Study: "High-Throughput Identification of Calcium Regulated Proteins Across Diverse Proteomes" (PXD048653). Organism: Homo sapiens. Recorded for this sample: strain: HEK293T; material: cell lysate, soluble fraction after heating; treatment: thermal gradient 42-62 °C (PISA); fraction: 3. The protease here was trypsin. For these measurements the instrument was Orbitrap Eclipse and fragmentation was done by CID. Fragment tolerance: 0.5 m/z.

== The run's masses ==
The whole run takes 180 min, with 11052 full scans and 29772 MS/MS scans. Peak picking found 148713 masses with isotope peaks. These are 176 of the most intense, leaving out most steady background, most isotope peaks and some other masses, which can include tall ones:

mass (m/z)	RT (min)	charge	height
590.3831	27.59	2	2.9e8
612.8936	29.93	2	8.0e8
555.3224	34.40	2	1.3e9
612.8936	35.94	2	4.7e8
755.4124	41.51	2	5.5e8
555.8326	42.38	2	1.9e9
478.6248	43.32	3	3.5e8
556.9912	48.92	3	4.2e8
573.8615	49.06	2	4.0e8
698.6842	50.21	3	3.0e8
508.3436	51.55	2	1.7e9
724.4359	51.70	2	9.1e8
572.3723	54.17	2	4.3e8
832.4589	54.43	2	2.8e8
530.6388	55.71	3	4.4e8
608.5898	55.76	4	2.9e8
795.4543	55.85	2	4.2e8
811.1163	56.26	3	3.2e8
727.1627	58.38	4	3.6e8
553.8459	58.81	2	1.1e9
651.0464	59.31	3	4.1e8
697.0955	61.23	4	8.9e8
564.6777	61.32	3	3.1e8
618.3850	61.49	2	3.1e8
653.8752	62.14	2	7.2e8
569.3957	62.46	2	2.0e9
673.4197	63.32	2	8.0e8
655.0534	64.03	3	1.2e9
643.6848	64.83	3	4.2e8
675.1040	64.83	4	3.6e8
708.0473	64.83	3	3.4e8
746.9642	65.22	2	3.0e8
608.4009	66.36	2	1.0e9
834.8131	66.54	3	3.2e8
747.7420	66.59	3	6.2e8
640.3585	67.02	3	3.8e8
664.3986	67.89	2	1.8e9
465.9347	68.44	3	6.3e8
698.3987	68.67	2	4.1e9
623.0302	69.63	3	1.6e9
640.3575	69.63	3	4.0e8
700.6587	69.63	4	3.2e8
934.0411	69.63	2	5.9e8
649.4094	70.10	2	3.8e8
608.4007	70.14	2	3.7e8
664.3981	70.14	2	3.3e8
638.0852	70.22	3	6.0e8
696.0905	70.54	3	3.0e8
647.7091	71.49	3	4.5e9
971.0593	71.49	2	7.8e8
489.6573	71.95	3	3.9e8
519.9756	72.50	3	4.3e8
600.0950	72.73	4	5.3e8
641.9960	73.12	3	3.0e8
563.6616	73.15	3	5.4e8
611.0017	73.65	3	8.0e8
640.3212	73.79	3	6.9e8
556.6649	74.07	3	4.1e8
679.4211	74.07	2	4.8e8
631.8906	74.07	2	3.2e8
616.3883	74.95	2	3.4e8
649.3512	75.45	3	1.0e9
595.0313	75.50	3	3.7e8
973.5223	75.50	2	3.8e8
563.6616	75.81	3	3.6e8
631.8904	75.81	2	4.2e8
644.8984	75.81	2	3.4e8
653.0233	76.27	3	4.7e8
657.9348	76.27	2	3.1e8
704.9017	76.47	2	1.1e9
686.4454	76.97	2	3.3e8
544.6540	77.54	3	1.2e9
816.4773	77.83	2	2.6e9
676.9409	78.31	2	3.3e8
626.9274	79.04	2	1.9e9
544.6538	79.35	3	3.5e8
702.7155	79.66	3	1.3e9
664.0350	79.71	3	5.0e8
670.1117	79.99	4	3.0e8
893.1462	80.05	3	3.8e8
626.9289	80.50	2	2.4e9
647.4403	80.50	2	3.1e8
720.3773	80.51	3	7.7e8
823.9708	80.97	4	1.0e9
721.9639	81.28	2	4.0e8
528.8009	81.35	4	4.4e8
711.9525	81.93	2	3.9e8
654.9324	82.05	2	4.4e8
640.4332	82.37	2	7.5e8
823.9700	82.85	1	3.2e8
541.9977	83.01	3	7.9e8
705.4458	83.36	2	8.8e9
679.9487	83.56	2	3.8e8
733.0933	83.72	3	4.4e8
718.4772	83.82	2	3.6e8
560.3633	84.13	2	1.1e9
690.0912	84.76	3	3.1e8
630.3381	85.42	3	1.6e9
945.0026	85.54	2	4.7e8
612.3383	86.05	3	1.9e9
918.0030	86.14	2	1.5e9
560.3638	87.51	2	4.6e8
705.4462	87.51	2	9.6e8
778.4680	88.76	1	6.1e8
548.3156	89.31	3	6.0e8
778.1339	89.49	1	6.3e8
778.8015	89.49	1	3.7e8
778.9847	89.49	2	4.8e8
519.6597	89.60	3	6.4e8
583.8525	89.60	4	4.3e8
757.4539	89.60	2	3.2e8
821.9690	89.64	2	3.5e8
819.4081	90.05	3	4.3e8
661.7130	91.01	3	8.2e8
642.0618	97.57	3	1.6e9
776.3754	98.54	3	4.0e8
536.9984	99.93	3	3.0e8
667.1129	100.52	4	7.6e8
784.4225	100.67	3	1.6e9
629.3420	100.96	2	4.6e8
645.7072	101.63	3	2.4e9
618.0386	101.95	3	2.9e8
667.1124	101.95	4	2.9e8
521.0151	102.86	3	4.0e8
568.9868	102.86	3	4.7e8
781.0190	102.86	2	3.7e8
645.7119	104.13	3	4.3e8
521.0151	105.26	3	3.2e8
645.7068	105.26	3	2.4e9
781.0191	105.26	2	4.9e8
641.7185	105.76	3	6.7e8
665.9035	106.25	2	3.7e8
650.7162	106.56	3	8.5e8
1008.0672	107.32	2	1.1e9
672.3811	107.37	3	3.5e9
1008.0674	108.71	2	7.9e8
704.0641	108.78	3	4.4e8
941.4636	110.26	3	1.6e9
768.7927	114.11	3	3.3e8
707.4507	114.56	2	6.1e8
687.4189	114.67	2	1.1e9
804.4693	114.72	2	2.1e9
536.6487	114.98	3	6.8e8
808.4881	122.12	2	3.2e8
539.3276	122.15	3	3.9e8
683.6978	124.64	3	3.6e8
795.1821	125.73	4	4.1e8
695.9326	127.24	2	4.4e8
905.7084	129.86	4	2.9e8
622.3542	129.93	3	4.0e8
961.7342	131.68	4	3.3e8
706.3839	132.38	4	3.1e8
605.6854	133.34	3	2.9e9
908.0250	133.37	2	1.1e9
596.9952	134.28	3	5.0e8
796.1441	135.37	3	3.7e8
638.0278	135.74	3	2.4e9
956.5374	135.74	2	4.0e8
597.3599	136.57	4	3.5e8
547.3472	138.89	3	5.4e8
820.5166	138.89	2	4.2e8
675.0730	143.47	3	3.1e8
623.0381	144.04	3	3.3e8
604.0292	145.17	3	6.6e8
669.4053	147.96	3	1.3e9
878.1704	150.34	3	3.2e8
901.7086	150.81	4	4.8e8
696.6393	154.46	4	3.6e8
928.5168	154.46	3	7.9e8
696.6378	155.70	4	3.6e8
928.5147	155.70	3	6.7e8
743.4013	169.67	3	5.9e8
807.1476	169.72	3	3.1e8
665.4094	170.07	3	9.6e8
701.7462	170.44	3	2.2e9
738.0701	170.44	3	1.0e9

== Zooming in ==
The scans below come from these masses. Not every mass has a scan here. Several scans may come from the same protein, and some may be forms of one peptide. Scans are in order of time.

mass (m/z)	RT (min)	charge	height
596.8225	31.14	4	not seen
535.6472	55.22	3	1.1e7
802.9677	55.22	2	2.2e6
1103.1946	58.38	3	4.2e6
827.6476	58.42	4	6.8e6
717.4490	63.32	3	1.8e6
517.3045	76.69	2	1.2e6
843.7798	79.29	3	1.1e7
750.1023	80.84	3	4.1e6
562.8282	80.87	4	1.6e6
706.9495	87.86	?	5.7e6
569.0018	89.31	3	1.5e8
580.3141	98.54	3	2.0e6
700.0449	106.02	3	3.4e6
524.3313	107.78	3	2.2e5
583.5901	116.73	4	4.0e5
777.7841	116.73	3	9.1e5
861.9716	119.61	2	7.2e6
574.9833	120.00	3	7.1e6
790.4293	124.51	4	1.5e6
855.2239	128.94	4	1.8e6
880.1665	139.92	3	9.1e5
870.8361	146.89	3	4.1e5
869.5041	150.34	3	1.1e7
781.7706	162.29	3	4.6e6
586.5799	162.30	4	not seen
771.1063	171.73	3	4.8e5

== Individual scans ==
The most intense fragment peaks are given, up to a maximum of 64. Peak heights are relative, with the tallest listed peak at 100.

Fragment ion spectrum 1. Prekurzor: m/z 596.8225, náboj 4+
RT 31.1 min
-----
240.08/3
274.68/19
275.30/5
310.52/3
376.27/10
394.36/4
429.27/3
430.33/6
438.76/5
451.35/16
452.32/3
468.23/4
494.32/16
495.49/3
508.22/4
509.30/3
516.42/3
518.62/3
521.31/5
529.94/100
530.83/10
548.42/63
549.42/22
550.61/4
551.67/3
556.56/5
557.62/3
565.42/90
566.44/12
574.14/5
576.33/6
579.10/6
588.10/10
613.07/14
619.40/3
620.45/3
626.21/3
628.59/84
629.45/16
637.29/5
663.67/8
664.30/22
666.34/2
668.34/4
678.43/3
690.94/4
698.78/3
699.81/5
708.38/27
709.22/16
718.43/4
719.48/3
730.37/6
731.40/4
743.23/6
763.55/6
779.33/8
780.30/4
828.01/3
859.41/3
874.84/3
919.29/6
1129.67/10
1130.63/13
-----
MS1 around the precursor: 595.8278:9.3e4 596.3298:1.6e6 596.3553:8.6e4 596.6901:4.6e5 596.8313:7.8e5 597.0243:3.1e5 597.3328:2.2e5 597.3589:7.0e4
What it could be: {"(tmtpro)-APEQEQAAPGPAAGGEAPK(tmtpro)": "99%"}
Source protein: Brain acid soluble protein 1 (BASP1, P80723)
Interpreted peaks: 274.68 [y2^2+]; 376.27 [b1]; 451.35 [y1]; 452.32 [y1 M+1]; 529.94 [b7^2+]; 548.42 [y2]; 549.42 [y2 M+1]; 565.42 [b8^2+]; 619.40 [y3]; 628.59 [y11^2+]; 664.30 [y12^2+]; 763.55 [y14^2+]; 828.01 [y15^2+]; 859.41 [b5]; 1129.67 [b8]

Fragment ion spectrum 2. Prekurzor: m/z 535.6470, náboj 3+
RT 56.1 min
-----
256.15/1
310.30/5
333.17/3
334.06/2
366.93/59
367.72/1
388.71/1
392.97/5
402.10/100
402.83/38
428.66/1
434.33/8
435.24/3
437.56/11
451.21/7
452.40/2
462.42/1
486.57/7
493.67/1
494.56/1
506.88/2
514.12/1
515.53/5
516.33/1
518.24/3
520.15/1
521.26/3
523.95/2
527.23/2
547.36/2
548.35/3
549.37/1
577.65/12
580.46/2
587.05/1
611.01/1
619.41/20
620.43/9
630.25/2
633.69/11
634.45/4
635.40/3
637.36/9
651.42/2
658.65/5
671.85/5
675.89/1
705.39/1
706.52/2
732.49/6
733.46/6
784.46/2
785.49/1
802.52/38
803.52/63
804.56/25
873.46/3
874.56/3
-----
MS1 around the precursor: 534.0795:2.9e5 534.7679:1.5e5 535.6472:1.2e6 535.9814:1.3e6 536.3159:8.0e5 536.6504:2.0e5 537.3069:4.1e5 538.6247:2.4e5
What it could be: {"(tmtpro)-TAAALAPASLTSAR": "99%"}
Source protein: Serine/arginine repetitive matrix protein 2 (SRRM2, Q9UQ35)
Interpreted peaks: 333.17 [y3]; 366.93 [b5^2+]; 402.10 [y8^2+]; 434.33 [y4]; 435.24 [y4 M+1]; 437.56 [y9^2+]; 547.36 [y5]; 548.35 [b3]; 549.37 [b3 M+1]; 577.65 [b10-H2O^2+]; 619.41 [b4]; 620.43 [b4 M+1]; 637.36 [b11^2+]; 705.39 [y7]; 732.49 [b5]; 802.52 [y8]; 803.52 [b6]; 804.56 [b6 M+1]; 873.46 [y9]

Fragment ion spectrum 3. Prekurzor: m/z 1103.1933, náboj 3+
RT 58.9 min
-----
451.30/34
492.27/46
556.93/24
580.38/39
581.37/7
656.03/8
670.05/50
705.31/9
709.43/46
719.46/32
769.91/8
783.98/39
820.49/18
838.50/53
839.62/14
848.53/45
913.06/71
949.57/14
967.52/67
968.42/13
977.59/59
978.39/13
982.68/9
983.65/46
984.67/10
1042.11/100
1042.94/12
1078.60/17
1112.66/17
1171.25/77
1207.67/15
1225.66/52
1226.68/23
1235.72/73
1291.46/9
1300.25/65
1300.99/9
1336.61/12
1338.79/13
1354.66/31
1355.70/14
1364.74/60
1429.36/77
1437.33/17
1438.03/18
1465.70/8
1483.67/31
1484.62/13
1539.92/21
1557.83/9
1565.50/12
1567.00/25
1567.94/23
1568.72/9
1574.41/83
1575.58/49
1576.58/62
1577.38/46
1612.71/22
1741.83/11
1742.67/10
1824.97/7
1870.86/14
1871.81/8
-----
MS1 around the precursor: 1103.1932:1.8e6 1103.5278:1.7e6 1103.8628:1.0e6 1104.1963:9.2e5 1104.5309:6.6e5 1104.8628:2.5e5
What it could be: {"(tmtpro)-MK(tmtpro)DEPEVEEEEEEEEEEEK(tmtpro)": "98%"}
Source protein: Kanadaptin (SLC4A1AP, Q9BWU0)
Interpreted peaks: 451.30 [y1]; 492.27 [b3^2+]; 556.93 [b4^2+]; 580.38 [y2]; 581.37 [y2 M+1]; 670.05 [b6^2+]; 709.43 [y3]; 719.46 [b7^2+]; 783.98 [b8^2+]; 820.49 [y4-H2O]; 838.50 [y4]; 839.62 [y4 M+1]; 848.53 [b9^2+]; 913.06 [b10^2+]; 949.57 [y5-H2O]; 967.52 [y5]; 968.42 [y5 M+1]; 977.59 [b11^2+]; 983.65 [b3]; 984.67 [b3 M+1]; 1042.11 [b12^2+]; 1078.60 [y6-H2O]; 1112.66 [b4]; 1171.25 [b14^2+]; 1207.67 [y7-H2O]; 1225.66 [y7]; 1226.68 [y7 M+1]; 1235.72 [b15^2+]; 1300.25 [b16^2+]; 1336.61 [y8-H2O]; 1338.79 [b6]; 1354.66 [y8]; 1355.70 [y8 M+1]; 1364.74 [b17^2+]; 1429.36 [b18^2+]; 1465.70 [y9-H2O]; 1483.67 [y9]; 1484.62 [y9 M+1]; 1567.00 [b8]; 1567.94 [b8 M+1]; 1612.71 [y10]; 1741.83 [y11]; 1742.67 [y11 M+1]; 1824.97 [b10]; 1870.86 [y12]; 1871.81 [y12 M+1]

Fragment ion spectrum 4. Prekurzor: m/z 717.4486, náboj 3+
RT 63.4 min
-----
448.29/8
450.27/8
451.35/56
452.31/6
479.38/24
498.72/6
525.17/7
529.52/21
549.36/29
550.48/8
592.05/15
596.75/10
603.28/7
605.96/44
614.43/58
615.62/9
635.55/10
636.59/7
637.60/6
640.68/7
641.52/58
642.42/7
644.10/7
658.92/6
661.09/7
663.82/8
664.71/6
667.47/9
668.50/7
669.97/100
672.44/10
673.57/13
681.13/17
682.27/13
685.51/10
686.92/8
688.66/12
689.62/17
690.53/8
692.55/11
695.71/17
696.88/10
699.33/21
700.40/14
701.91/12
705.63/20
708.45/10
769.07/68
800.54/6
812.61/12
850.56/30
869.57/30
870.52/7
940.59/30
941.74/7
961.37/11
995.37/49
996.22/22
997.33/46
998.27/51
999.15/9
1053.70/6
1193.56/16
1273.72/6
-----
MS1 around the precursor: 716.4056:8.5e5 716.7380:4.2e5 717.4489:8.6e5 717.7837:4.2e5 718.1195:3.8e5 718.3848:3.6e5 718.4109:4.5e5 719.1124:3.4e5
What it could be: {"(tmtpro)-K(tmtpro)TGTTIAGVVYK(tmtpro)": "99%"}
Source protein: Proteasome subunit beta type-7 (PSMB7, Q99436)
Interpreted peaks: 448.29 [b3^2+]; 451.35 [y1]; 452.31 [y1 M+1]; 549.36 [b5^2+]; 605.96 [b6^2+]; 614.43 [y2]; 615.62 [y2 M+1]; 641.52 [b7^2+]; 661.09 [b8-H2O^2+]; 669.97 [b8^2+]; 769.07 [b10^2+]; 812.61 [y4]; 850.56 [b11^2+]; 869.57 [y5]; 870.52 [y5 M+1]; 940.59 [y6]; 941.74 [y6 M+1]; 1053.70 [y7]

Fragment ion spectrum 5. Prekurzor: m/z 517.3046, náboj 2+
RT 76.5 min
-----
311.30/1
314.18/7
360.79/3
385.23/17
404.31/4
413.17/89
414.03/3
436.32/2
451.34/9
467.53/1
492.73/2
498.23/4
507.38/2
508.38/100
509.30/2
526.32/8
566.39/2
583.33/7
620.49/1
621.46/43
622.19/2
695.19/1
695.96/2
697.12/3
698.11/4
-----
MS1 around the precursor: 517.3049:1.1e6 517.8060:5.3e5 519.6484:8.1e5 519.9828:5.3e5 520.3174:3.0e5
What it could be: {"(ac)-MAAPAVK(tmtpro)": "50%"}
Source protein: Small ribosomal subunit protein uS7m (MRPS7, Q9Y2R9), if the peptide is right
Interpreted peaks: 385.23 [a4]; 413.17 [b4]; 414.03 [b4 M+1]; 451.34 [y1]; 508.38 [p-H2O^2+]; 583.33 [b6]; 621.46 [y3]

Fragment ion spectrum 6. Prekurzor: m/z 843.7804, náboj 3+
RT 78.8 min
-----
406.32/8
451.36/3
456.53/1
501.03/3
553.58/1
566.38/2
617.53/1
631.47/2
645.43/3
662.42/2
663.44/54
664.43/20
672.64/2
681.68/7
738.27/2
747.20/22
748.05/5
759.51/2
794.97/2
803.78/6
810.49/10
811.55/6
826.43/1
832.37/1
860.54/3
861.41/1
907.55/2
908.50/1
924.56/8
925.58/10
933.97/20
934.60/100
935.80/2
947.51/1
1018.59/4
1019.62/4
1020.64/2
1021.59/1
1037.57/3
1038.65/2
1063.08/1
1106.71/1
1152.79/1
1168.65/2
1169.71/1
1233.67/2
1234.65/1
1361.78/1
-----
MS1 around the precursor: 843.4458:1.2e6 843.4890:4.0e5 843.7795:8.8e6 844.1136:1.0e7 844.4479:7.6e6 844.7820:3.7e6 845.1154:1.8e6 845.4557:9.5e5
What it could be: {"(tmtpro)-TPQQTSASQQMLNFPDK(tmtpro)": "99%"}
Source protein: SWI/SNF complex subunit SMARCC2 (SMARCC2, Q8TAQ2)
Interpreted peaks: 406.32 [b1]; 451.36 [y1]; 645.43 [y3-H2O]; 663.44 [y3]; 664.43 [y3 M+1]; 681.68 [b10^2+]; 747.20 [b11^2+]; 759.51 [b4]; 810.49 [y4]; 811.55 [y4 M+1]; 860.54 [b5]; 861.41 [b5 M+1]; 924.56 [y5]; 933.97 [b14^2+]; 1018.59 [b7]; 1037.57 [y6]; 1038.65 [y6 M+1]; 1233.67 [b9]; 1234.65 [b9 M+1]; 1361.78 [b10]

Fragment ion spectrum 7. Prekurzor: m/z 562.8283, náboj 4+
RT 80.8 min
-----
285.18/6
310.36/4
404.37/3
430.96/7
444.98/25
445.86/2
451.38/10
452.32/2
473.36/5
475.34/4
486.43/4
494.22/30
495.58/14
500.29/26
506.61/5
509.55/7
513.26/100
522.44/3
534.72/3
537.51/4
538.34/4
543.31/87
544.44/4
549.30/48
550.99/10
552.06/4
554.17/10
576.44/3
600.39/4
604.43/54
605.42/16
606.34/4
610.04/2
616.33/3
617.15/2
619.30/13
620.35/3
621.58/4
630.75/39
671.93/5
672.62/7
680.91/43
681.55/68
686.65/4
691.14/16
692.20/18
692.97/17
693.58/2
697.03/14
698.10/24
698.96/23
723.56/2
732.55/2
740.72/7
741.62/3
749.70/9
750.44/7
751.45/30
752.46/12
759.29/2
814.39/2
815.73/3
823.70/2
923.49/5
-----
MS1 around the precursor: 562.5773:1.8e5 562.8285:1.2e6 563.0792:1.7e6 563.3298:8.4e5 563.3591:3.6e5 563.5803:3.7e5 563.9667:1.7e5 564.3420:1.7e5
What it could be: {"(tmtpro)-VAEFHTELERLPAK(tmtpro)": "99%"}
Source protein: 26S proteasome non-ATPase regulatory subunit 8 (PSMD8, P48556)
Interpreted peaks: 404.37 [b1]; 444.98 [b5^2+ or y5^2+]; 451.38 [y1]; 452.32 [y1 M+1]; 475.34 [b2]; 495.58 [b6^2+]; 522.44 [y2]; 549.30 [y11^3+]; 550.99 [b7-H2O^2+]; 604.43 [b3]; 605.42 [b3 M+1]; 619.30 [y3]; 620.35 [y3 M+1]; 630.75 [y8^2+]; 680.91 [y9^2+ or b9^2+]; 732.55 [y4]; 749.70 [y10^2+]; 751.45 [b4]; 752.46 [b4 M+1]

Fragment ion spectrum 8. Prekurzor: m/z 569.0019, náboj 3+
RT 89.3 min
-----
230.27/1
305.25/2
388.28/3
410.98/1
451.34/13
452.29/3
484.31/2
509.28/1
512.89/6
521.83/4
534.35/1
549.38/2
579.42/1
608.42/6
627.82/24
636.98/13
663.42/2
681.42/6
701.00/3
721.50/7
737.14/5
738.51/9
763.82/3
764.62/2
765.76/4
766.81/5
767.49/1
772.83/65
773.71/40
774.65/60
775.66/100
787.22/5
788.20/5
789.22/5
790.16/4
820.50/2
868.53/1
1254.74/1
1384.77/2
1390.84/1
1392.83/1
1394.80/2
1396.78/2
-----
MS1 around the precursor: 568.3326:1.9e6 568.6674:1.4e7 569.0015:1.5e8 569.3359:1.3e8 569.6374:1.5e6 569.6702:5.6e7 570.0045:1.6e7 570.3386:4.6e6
What it could be: {"(tmtpro)-FGVLFRDDK(tmtpro)": "90%"}
Source protein: Costars family protein ABRACL (ABRACL, Q9P1F3)
Interpreted peaks: 451.34 [y1]; 512.89 [b6^2+]; 608.42 [b3]; 627.82 [b8^2+ or y8^2+]; 681.42 [y3]; 721.50 [b4]; 868.53 [b5]; 1254.74 [b8]

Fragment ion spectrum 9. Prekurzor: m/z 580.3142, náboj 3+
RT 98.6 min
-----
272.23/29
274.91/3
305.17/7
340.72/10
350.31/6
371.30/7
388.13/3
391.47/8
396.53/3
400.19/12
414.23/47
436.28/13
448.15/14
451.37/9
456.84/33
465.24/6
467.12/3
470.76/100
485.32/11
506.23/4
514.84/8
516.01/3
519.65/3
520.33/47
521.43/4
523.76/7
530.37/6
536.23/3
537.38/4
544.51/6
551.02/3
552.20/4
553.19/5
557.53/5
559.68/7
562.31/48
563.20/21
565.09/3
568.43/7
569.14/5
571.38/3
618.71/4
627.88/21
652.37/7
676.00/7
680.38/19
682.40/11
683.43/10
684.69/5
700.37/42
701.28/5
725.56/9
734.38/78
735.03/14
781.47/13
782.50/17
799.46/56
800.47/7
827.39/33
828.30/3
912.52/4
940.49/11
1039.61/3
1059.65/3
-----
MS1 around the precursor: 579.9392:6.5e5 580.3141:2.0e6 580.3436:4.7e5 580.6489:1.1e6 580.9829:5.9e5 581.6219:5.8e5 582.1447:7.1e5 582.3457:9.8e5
What it could be: {"(tmtpro)-MPM(ox)FIVNTNVPR": "90%", "(tmtpro)-M(ox)PMFIVNTNVPR": "5%"}
Localization is not certain.
Source protein: Macrophage migration inhibitory factor (MIF, P14174)
Interpreted peaks (first sequence): 272.23 [y2]; 340.72 [b3^2+]; 371.30 [y3]; 400.19 [y7^2+]; 414.23 [b4^2+]; 436.28 [b1]; 456.84 [y8^2+]; 470.76 [b5^2+]; 485.32 [y4]; 520.33 [b6^2+]; 530.37 [y9^2+]; 627.88 [b8^2+]; 680.38 [b3]; 682.40 [y6-H2O]; 700.37 [y6]; 701.28 [y6 M+1]; 725.56 [b10-H2O^2+]; 734.38 [b10^2+]; 781.47 [y7-H2O]; 799.46 [y7]; 800.47 [y7 M+1]; 827.39 [b4]; 828.30 [b4 M+1]; 912.52 [y8]; 940.49 [b5]; 1039.61 [b6]; 1059.65 [y9]

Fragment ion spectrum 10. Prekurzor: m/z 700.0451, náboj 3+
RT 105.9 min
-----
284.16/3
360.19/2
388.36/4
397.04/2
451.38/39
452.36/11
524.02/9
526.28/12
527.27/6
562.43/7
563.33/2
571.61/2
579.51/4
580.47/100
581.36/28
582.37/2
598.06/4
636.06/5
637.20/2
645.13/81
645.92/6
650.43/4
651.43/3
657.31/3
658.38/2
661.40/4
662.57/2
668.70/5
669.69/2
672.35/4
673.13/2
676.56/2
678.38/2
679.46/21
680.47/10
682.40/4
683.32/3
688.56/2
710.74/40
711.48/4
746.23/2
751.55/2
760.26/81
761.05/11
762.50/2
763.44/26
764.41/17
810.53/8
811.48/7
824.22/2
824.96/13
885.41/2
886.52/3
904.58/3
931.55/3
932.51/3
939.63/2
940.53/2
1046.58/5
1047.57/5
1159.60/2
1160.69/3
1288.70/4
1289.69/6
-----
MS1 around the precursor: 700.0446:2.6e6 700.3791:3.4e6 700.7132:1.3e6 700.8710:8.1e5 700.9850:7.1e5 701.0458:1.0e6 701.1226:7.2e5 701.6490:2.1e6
What it could be: {"(tmtpro)-ESELPADLEMVEK(tmtpro)": "99%"}
Source protein: E3 ubiquitin-protein ligase UBR2 (UBR2, Q8IWV8)
Interpreted peaks: 451.38 [y1]; 452.36 [y1 M+1]; 524.02 [b7^2+]; 562.43 [y2-H2O]; 563.33 [y2-H2O M+1]; 580.47 [y2 or b8^2+]; 645.13 [b9^2+]; 650.43 [b3]; 661.40 [y3-H2O]; 679.46 [y3]; 680.47 [y3 M+1]; 710.74 [b10^2+]; 760.26 [b11^2+]; 763.44 [b4]; 764.41 [b4 M+1]; 810.53 [y4]; 931.55 [b6]; 939.63 [y5]; 1046.58 [b7]; 1159.60 [b8]; 1288.70 [b9]

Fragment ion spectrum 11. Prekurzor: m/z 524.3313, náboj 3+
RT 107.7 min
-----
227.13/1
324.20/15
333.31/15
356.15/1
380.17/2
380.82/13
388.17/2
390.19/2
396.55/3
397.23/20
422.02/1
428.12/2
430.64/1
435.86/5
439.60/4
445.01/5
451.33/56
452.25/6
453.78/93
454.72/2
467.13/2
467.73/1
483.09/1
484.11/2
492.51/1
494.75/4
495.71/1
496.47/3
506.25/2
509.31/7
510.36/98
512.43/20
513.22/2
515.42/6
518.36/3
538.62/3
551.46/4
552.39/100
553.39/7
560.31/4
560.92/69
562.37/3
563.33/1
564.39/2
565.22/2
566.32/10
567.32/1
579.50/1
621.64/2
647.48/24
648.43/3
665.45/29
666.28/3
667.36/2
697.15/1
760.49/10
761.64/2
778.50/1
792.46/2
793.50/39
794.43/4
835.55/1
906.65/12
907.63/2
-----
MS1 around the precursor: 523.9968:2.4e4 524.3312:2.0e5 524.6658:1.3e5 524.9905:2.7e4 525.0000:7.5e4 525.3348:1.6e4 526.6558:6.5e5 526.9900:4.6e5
What it could be: {"(tmtpro)-GGFVQILTK(tmtpro)": "99%"}
Source protein: Zinc finger protein 407 (ZNF407, Q9C0G0)
Interpreted peaks: 324.20 [b4-H2O^2+]; 333.31 [b4^2+ or y3^2+]; 380.82 [y4-H2O^2+]; 397.23 [b5^2+]; 451.33 [y1]; 452.25 [y1 M+1]; 453.78 [y5^2+ or b6^2+]; 510.36 [b7^2+]; 552.39 [y2]; 553.39 [y2 M+1]; 560.92 [b8^2+]; 566.32 [b3]; 567.32 [b3 M+1]; 647.48 [y3-H2O]; 665.45 [y3 or b4]; 760.49 [y4-H2O]; 761.64 [y4-H2O M+1]; 793.50 [b5]; 794.43 [b5 M+1]; 906.65 [y5 or b6]

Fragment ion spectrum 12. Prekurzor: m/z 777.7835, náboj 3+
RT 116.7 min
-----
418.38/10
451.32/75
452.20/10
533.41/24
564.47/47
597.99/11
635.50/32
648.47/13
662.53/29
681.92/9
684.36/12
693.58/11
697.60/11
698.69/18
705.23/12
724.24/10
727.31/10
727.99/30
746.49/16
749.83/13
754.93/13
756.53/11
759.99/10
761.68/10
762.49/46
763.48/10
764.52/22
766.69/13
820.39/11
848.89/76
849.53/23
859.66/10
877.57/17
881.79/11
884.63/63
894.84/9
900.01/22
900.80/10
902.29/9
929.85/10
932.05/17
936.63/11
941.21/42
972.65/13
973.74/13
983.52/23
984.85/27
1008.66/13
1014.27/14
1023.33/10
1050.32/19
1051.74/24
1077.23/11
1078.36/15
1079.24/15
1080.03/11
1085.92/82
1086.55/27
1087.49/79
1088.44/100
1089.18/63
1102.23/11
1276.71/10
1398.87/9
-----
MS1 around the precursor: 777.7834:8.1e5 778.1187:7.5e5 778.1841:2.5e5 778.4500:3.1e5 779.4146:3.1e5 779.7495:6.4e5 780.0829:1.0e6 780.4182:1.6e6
What it could be: {"(tmtpro)-LDNDK(tmtpro)EMLEALK(tmtpro)": "99%"}
Source protein: Conserved oligomeric Golgi complex subunit 6 (COG6, Q9Y2V7)
Interpreted peaks: 418.38 [b1]; 451.32 [y1]; 452.20 [y1 M+1]; 533.41 [b2]; 564.47 [y2]; 597.99 [b5^2+]; 635.50 [y3]; 662.53 [b6^2+]; 727.99 [b7^2+]; 746.49 [y4-H2O]; 762.49 [b4]; 763.48 [b4 M+1]; 764.52 [y4]; 848.89 [b9^2+]; 877.57 [y5]; 884.63 [b10^2+]; 900.01 [y10^2+]; 932.05 [b11-H2O^2+]; 941.21 [b11^2+]; 1008.66 [y6]

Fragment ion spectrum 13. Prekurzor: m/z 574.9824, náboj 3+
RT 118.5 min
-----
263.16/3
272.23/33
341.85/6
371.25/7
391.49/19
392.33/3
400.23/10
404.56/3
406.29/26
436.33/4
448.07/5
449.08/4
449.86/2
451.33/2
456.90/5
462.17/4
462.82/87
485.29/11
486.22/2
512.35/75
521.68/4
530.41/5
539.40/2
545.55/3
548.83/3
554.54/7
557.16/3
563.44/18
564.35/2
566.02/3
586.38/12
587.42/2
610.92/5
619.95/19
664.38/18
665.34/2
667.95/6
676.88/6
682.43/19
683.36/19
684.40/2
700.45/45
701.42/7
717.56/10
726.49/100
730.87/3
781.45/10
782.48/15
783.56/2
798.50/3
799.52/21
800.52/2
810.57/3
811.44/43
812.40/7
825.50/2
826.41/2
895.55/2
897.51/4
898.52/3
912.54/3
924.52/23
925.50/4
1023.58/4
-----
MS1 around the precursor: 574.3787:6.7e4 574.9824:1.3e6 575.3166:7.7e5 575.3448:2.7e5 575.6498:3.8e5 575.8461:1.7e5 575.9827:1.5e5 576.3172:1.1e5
Relative to scan 9, this peptide measures about 16.00 Da lighter. Shared peaks include that scan's y3, y4, y6, y7, y7^2+, y8, y8^2+ and y9^2+. Moved by the same mass, divided by the ion's charge: scan 9's b3 to 664.38, b4 to 811.44, b4^2+ to 406.29, b5 to 924.52, b5^2+ to 462.82.
What it could be: {"(tmtpro)-MPMFIVNTNVPR": "99%"}
Source protein: Macrophage migration inhibitory factor (MIF, P14174)
Interpreted peaks: 272.23 [y2]; 371.25 [y3]; 391.49 [y7-H2O^2+]; 400.23 [y7^2+]; 406.29 [b4^2+]; 436.33 [b1]; 456.90 [y8^2+]; 462.82 [b5^2+]; 485.29 [y4]; 486.22 [y4 M+1]; 512.35 [b6^2+]; 530.41 [y9^2+]; 586.38 [y5]; 587.42 [y5 M+1]; 619.95 [b8^2+]; 664.38 [b3]; 665.34 [b3 M+1]; 676.88 [b9^2+]; 682.43 [y6-H2O]; 683.36 [y6-NH3]; 684.40 [y6-NH3 M+1]; 700.45 [y6]; 701.42 [y6 M+1]; 717.56 [b10-H2O^2+]; 726.49 [b10^2+]; 781.45 [y7-H2O]; 782.48 [y7-NH3]; 783.56 [y7-NH3 M+1]; 799.52 [y7]; 800.52 [y7 M+1]; 811.44 [b4]; 812.40 [b4 M+1]; 912.54 [y8]; 924.52 [b5]; 925.50 [b5 M+1]; 1023.58 [b6]

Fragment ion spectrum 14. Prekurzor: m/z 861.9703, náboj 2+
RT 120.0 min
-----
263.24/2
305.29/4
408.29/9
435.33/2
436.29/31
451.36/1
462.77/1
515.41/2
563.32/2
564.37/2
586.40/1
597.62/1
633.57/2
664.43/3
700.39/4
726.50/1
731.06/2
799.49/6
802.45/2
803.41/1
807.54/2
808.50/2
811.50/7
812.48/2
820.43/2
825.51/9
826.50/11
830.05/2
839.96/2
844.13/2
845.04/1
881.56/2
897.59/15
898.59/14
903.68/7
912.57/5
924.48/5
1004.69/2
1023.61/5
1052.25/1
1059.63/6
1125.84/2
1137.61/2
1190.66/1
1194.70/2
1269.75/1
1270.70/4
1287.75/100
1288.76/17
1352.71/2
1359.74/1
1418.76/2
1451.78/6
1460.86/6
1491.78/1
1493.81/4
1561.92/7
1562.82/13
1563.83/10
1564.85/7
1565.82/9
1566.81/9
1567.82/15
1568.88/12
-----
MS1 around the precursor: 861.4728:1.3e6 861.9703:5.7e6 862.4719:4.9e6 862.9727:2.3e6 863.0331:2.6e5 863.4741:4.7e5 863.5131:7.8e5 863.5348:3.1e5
Same neutral mass as scan 13, in a different charge state, but 2 min later. Recurring here: scan 13's b3, b4, b5, b6, y5, y6, y7 and y8.
What it could be: {"(tmtpro)-MPMFIVNTNVPR": "99%"}
Source protein: Macrophage migration inhibitory factor (MIF, P14174)
Interpreted peaks: 408.29 [a1]; 436.29 [b1]; 586.40 [y5]; 664.43 [b3]; 700.39 [y6]; 799.49 [y7]; 811.50 [b4]; 812.48 [b4 M+1]; 912.57 [y8]; 924.48 [b5]; 1023.61 [b6]; 1059.63 [y9]; 1137.61 [b7]; 1270.70 [y11-NH3]; 1287.75 [y11]; 1288.76 [y11 M+1]; 1352.71 [b9]; 1451.78 [b10]

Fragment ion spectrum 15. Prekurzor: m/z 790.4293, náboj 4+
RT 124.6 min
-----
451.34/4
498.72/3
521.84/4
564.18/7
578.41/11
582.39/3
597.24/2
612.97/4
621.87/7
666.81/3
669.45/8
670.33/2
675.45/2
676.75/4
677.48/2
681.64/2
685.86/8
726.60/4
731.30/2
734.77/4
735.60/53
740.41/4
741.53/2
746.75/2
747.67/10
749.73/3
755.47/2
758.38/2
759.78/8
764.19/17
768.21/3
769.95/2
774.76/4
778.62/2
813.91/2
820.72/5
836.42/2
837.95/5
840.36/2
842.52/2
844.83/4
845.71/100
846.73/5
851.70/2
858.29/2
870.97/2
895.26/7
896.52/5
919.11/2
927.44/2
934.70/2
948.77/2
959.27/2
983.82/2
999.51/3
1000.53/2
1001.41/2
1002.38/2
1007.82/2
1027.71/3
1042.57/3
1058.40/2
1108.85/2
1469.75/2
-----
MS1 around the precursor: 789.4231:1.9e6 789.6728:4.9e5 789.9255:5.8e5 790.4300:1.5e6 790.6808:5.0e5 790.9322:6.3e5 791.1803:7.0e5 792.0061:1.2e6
What it could be: {"(tmtpro)-DGLSSYDLSQVPVPNLPAGVHEAGK(tmtpro)": "99%"}
Source protein: Aryl hydrocarbon receptor nuclear translocator 2 (ARNT2, Q9HBZ2)
Interpreted peaks: 451.34 [y1]; 578.41 [b8^2+]; 735.60 [b11^2+]; 747.67 [y12^2+]; 764.19 [b5]; 845.71 [y14^2+ or y5]; 1042.57 [b7]

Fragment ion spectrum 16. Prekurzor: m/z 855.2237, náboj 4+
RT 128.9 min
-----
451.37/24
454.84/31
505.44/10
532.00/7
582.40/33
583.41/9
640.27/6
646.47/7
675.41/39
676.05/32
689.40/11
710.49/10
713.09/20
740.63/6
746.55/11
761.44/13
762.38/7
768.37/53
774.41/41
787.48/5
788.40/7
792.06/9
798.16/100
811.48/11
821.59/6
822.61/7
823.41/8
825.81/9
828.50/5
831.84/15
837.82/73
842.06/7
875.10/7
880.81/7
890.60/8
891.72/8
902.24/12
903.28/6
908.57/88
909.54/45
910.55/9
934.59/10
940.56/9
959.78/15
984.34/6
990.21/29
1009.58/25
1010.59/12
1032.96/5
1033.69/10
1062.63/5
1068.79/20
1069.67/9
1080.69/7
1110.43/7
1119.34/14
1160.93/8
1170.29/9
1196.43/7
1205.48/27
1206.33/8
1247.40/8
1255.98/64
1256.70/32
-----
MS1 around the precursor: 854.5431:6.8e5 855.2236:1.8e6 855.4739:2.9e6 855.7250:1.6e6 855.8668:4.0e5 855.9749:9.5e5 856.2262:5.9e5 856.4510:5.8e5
What it could be: {"(tmtpro)-DLLN(deam)GVK(tmtpro)PQDIDFATTATPTQMK(tmtpro)": "95%"}
Source protein: CCA tRNA nucleotidyltransferase 1, mitochondrial (TRNT1, Q96Q11)
Interpreted peaks: 451.37 [y1]; 454.84 [y5^2+]; 505.44 [y6^2+ or a2]; 582.40 [y2]; 583.41 [y2 M+1]; 646.47 [b3]; 675.41 [b7^2+]; 710.49 [y3]; 761.44 [b4]; 762.38 [b4 M+1]; 811.48 [y4]; 890.60 [y5-H2O]; 902.24 [b11^2+]; 908.57 [y5]; 909.54 [y5 M+1]; 959.78 [b12^2+]; 1009.58 [y6]; 1010.59 [y6 M+1]; 1062.63 [y7-H2O]; 1068.79 [b14^2+]; 1080.69 [y7]; 1119.34 [b15^2+]; 1205.48 [b17^2+]; 1255.98 [b18^2+]

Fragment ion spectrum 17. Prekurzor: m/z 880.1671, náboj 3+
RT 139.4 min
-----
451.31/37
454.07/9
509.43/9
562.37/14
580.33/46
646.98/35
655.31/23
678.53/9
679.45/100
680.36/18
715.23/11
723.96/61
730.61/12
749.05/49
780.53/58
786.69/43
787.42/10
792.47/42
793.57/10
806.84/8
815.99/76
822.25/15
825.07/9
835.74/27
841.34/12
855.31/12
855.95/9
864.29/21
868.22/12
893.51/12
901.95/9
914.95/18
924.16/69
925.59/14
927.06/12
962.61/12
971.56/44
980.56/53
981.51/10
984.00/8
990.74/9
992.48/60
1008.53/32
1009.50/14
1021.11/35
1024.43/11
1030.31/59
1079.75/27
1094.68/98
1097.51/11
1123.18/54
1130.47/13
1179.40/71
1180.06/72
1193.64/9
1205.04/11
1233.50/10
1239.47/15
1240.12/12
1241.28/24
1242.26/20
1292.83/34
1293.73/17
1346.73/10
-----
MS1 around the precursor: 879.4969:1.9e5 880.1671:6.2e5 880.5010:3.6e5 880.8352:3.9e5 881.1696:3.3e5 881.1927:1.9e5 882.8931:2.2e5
What it could be: {"(tmtpro)-RW(diox)LLLC(cam)NPGLADTIVEK(tmtpro)": "55%"}
Source protein: Glycogen phosphorylase, brain form (PYGB, P11216), if the peptide is right
Interpreted peaks: 451.31 [y1]; 562.37 [y2-H2O]; 580.33 [y2]; 646.98 [b7^2+]; 679.45 [y3]; 680.36 [y3 M+1]; 723.96 [b9^2+]; 780.53 [b10^2+]; 792.47 [y4 or b3]; 815.99 [b11^2+]; 893.51 [y5]; 914.95 [b13-H2O^2+ or y14-H2O^2+]; 924.16 [y14^2+ or b13^2+]; 971.56 [b14-H2O^2+ or y15-H2O^2+]; 980.56 [y15^2+ or b14^2+]; 1008.53 [y6]; 1009.50 [y6 M+1]; 1021.11 [b15-H2O^2+]; 1030.31 [b15^2+]; 1079.75 [y7]; 1094.68 [b16^2+]; 1292.83 [b7]; 1293.73 [b7 M+1]; 1346.73 [y10]

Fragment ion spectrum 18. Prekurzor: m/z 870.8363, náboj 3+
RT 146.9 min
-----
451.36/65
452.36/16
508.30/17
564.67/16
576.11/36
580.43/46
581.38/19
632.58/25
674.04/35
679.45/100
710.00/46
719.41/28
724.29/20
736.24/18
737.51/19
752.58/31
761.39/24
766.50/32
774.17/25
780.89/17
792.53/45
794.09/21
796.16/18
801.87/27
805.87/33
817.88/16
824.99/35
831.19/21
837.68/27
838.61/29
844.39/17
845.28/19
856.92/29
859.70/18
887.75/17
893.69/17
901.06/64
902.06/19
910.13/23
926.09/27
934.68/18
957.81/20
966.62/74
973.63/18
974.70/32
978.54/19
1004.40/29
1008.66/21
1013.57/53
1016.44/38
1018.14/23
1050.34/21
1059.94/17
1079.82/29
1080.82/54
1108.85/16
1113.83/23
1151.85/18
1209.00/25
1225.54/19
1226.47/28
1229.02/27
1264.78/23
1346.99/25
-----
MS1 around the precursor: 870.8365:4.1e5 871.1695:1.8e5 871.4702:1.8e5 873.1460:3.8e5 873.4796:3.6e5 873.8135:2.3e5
What it could be: {"(tmtpro)-RW(kyn)LLLC(cam)NPGLADTIVEK(tmtpro)": "80%"}
Source protein: Glycogen phosphorylase, brain form (PYGB, P11216), if the peptide is right
Interpreted peaks: 451.36 [y1]; 452.36 [y1 M+1]; 576.11 [b6^2+]; 580.43 [y2]; 581.38 [y2 M+1]; 674.04 [y10^2+]; 679.45 [y3]; 710.00 [b9^2+]; 766.50 [b10^2+]; 792.53 [y4]; 859.70 [b12^2+]; 893.69 [y5]; 901.06 [b13-H2O^2+]; 910.13 [b13^2+]; 966.62 [b14^2+]; 973.63 [b5-NH3]; 1008.66 [y6]; 1016.44 [b15^2+]; 1080.82 [b16^2+]; 1264.78 [b7]

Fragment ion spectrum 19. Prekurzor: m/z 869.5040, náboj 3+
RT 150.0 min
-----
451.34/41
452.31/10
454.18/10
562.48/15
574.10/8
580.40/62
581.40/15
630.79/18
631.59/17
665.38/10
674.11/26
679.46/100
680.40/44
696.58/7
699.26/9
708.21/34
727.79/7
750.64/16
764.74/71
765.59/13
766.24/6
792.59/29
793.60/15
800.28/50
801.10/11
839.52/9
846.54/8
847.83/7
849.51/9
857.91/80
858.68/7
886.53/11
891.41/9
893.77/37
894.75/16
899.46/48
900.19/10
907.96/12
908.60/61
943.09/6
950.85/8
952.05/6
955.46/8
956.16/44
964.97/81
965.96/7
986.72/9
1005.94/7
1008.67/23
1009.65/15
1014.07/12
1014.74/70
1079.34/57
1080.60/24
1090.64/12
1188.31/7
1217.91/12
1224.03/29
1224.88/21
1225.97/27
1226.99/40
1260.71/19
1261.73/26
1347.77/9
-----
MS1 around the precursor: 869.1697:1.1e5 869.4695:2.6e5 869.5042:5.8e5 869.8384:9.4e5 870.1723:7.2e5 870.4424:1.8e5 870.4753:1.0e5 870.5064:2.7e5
What it could be: {"(tmtpro)-RWLLLC(cam)NPGLADTIVEK(tmtpro)": "99%"}
Source protein: Glycogen phosphorylase, brain form (PYGB, P11216)
Interpreted peaks: 451.34 [y1]; 452.31 [y1 M+1]; 562.48 [y2-H2O]; 574.10 [b6^2+]; 580.40 [y2]; 581.40 [y2 M+1]; 674.11 [y10^2+]; 679.46 [y3]; 680.40 [y3 M+1]; 708.21 [b9^2+]; 764.74 [b10^2+]; 792.59 [y4]; 793.60 [y4 M+1]; 800.28 [b11^2+]; 857.91 [b12^2+]; 893.77 [y5]; 894.75 [y5 M+1]; 907.96 [b13^2+]; 964.97 [b14^2+]; 986.72 [b5]; 1008.67 [y6]; 1009.65 [y6 M+1]; 1014.07 [b15^2+]; 1260.71 [b7]

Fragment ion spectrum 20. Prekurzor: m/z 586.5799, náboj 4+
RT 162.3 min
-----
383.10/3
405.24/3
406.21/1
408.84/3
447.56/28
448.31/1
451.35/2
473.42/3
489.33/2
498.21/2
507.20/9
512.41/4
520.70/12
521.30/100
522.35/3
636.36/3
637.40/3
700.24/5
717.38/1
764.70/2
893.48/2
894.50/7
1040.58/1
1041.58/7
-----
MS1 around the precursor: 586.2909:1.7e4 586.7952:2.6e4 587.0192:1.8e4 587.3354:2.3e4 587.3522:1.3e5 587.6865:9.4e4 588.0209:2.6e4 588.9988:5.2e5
What it could be: {"(tmtpro)-AAGVNVEPFW(diox)PGLFAK(tmtpro)": "35%"}
Source protein: Large ribosomal subunit protein P1 (RPLP1, P05386), if the peptide is right
Interpreted peaks: 447.56 [b2]; 451.35 [y1]; 521.30 [b8^2+ or b12^3+]; 717.38 [b5]

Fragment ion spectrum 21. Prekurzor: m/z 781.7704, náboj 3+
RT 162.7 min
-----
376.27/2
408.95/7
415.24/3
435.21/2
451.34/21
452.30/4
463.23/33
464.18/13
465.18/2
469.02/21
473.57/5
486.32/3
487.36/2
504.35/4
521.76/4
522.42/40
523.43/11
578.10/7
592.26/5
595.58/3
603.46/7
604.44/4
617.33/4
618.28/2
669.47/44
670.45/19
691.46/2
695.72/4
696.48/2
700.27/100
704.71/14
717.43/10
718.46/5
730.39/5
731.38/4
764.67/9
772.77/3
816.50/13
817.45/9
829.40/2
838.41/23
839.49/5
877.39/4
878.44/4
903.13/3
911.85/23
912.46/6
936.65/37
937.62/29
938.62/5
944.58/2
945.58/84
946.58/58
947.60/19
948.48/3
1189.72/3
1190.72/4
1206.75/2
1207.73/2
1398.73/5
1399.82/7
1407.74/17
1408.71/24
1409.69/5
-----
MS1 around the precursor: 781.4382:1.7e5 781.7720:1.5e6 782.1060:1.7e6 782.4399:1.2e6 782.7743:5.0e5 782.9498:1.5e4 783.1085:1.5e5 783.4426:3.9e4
What it could be: {"(tmtpro)-AAGVNVEPFW(diox)PGLFAK(tmtpro)": "90%"}
Source protein: Large ribosomal subunit protein P1 (RPLP1, P05386)
Interpreted peaks: 376.27 [b1]; 451.34 [y1]; 452.30 [y1 M+1]; 469.02 [y6^2+]; 486.32 [b3-H2O]; 521.76 [b8^2+]; 522.42 [y2]; 523.43 [y2 M+1]; 595.58 [b9^2+]; 603.46 [b4]; 669.47 [y3]; 670.45 [y3 M+1]; 700.27 [y9^2+]; 704.71 [b10^2+]; 717.43 [b5]; 718.46 [b5 M+1]; 764.67 [y10^2+]; 816.50 [b6]; 817.45 [b6 M+1]; 838.41 [b13^2+]; 911.85 [b14^2+ or y13-H2O^2+]; 936.65 [y6]; 937.62 [y6 M+1]; 945.58 [b7]; 946.58 [b7 M+1]; 1189.72 [b9]; 1398.73 [y9]; 1407.74 [b10]

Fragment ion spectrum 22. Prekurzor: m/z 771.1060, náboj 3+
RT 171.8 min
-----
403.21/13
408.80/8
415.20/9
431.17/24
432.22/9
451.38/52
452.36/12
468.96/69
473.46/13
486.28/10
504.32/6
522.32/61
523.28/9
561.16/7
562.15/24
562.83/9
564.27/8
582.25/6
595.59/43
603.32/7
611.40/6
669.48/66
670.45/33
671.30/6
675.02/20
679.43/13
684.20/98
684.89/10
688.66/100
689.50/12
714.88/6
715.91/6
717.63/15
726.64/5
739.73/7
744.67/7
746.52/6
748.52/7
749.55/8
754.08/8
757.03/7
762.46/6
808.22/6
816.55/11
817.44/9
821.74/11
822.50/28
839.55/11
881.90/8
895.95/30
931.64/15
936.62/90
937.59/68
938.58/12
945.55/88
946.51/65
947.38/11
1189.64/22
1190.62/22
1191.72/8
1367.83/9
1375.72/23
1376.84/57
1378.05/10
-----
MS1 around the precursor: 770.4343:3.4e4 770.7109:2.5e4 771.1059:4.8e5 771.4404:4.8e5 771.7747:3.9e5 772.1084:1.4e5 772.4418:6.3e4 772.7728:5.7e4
Against scan 21, the neutral mass is about 31.99 Da lighter. Shared peaks include that scan's b7, b9, b9^2+, y1, y2, y3, y6 and y6^2+. Shifted by that mass, divided by the ion's charge: that scan's b10 to 1375.72, b10^2+ to 688.66, y9^2+ to 684.20, y10^2+ to 748.52.
What it could be: {"(tmtpro)-AAGVNVEPFWPGLFAK(tmtpro)": "99%"}
Source protein: Large ribosomal subunit protein P1 (RPLP1, P05386)
Interpreted peaks: 408.80 [b6^2+]; 451.38 [y1]; 452.36 [y1 M+1]; 468.96 [y6^2+]; 473.46 [b7^2+]; 486.28 [b3-H2O]; 504.32 [b3]; 522.32 [y2]; 523.28 [y2 M+1]; 562.15 [y7^2+]; 595.59 [b9^2+]; 603.32 [b4]; 669.48 [y3]; 670.45 [y3 M+1]; 679.43 [b10-H2O^2+]; 684.20 [y9^2+]; 688.66 [b10^2+]; 748.52 [y10^2+]; 816.55 [b6]; 839.55 [y5]; 895.95 [b14^2+]; 936.62 [y6]; 937.59 [y6 M+1]; 945.55 [b7]; 946.51 [b7 M+1]; 1189.64 [b9]; 1375.72 [b10]

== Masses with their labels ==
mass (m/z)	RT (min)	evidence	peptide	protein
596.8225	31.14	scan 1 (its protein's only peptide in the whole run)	(tmtpro)-APEQEQAAPGPAAGGEAPK(tmtpro)	BASP1 (rests on one peptide)
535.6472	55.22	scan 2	(tmtpro)-TAAALAPASLTSAR	SRRM2
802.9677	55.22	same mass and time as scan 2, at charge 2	(tmtpro)-TAAALAPASLTSAR	SRRM2
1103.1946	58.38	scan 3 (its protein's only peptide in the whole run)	(tmtpro)-MK(tmtpro)DEPEVEEEEEEEEEEEK(tmtpro)	SLC4A1AP (rests on one peptide)
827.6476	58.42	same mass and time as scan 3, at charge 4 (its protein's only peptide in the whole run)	(tmtpro)-MK(tmtpro)DEPEVEEEEEEEEEEEK(tmtpro)	SLC4A1AP (rests on one peptide)
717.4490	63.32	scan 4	(tmtpro)-K(tmtpro)TGTTIAGVVYK(tmtpro)	PSMB7
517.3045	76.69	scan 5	(ac)-MAAPAVK(tmtpro) (uncertain)	MRPS7, if the peptide is right
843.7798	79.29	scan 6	(tmtpro)-TPQQTSASQQMLNFPDK(tmtpro)	SMARCC2
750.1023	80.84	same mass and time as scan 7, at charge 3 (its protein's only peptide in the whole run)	(tmtpro)-VAEFHTELERLPAK(tmtpro)	PSMD8 (rests on one peptide)
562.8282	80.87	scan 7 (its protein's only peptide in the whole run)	(tmtpro)-VAEFHTELERLPAK(tmtpro)	PSMD8 (rests on one peptide)
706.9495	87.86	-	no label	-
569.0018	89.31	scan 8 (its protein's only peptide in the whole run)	(tmtpro)-FGVLFRDDK(tmtpro)	ABRACL (rests on one peptide)
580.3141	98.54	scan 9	(tmtpro)-MPM(ox)FIVNTNVPR (site uncertain)	MIF
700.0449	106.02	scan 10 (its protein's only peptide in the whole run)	(tmtpro)-ESELPADLEMVEK(tmtpro)	UBR2 (rests on one peptide)
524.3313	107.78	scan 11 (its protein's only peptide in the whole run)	(tmtpro)-GGFVQILTK(tmtpro)	ZNF407 (rests on one peptide)
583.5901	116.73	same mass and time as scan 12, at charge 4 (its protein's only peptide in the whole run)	(tmtpro)-LDNDK(tmtpro)EMLEALK(tmtpro)	COG6 (rests on one peptide)
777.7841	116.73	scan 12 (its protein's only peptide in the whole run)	(tmtpro)-LDNDK(tmtpro)EMLEALK(tmtpro)	COG6 (rests on one peptide)
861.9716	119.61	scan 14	(tmtpro)-MPMFIVNTNVPR	MIF
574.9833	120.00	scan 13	(tmtpro)-MPMFIVNTNVPR	MIF
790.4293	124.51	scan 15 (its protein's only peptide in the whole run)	(tmtpro)-DGLSSYDLSQVPVPNLPAGVHEAGK(tmtpro)	ARNT2 (rests on one peptide)
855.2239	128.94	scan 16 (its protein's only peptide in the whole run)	(tmtpro)-DLLN(deam)GVK(tmtpro)PQDIDFATTATPTQMK(tmtpro)	TRNT1 (rests on one peptide)
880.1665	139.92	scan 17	(tmtpro)-RW(diox)LLLC(cam)NPGLADTIVEK(tmtpro) (uncertain)	PYGB, if the peptide is right
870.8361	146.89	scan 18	(tmtpro)-RW(kyn)LLLC(cam)NPGLADTIVEK(tmtpro) (uncertain)	PYGB, if the peptide is right
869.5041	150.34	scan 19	(tmtpro)-RWLLLC(cam)NPGLADTIVEK(tmtpro)	PYGB
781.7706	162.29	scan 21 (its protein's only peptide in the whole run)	(tmtpro)-AAGVNVEPFW(diox)PGLFAK(tmtpro)	RPLP1 (rests on one peptide)
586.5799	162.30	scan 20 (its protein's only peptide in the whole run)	(tmtpro)-AAGVNVEPFW(diox)PGLFAK(tmtpro) (only a guess)	RPLP1, if the peptide is right (rests on one peptide)
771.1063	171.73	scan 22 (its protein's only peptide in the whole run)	(tmtpro)-AAGVNVEPFWPGLFAK(tmtpro)	RPLP1 (rests on one peptide)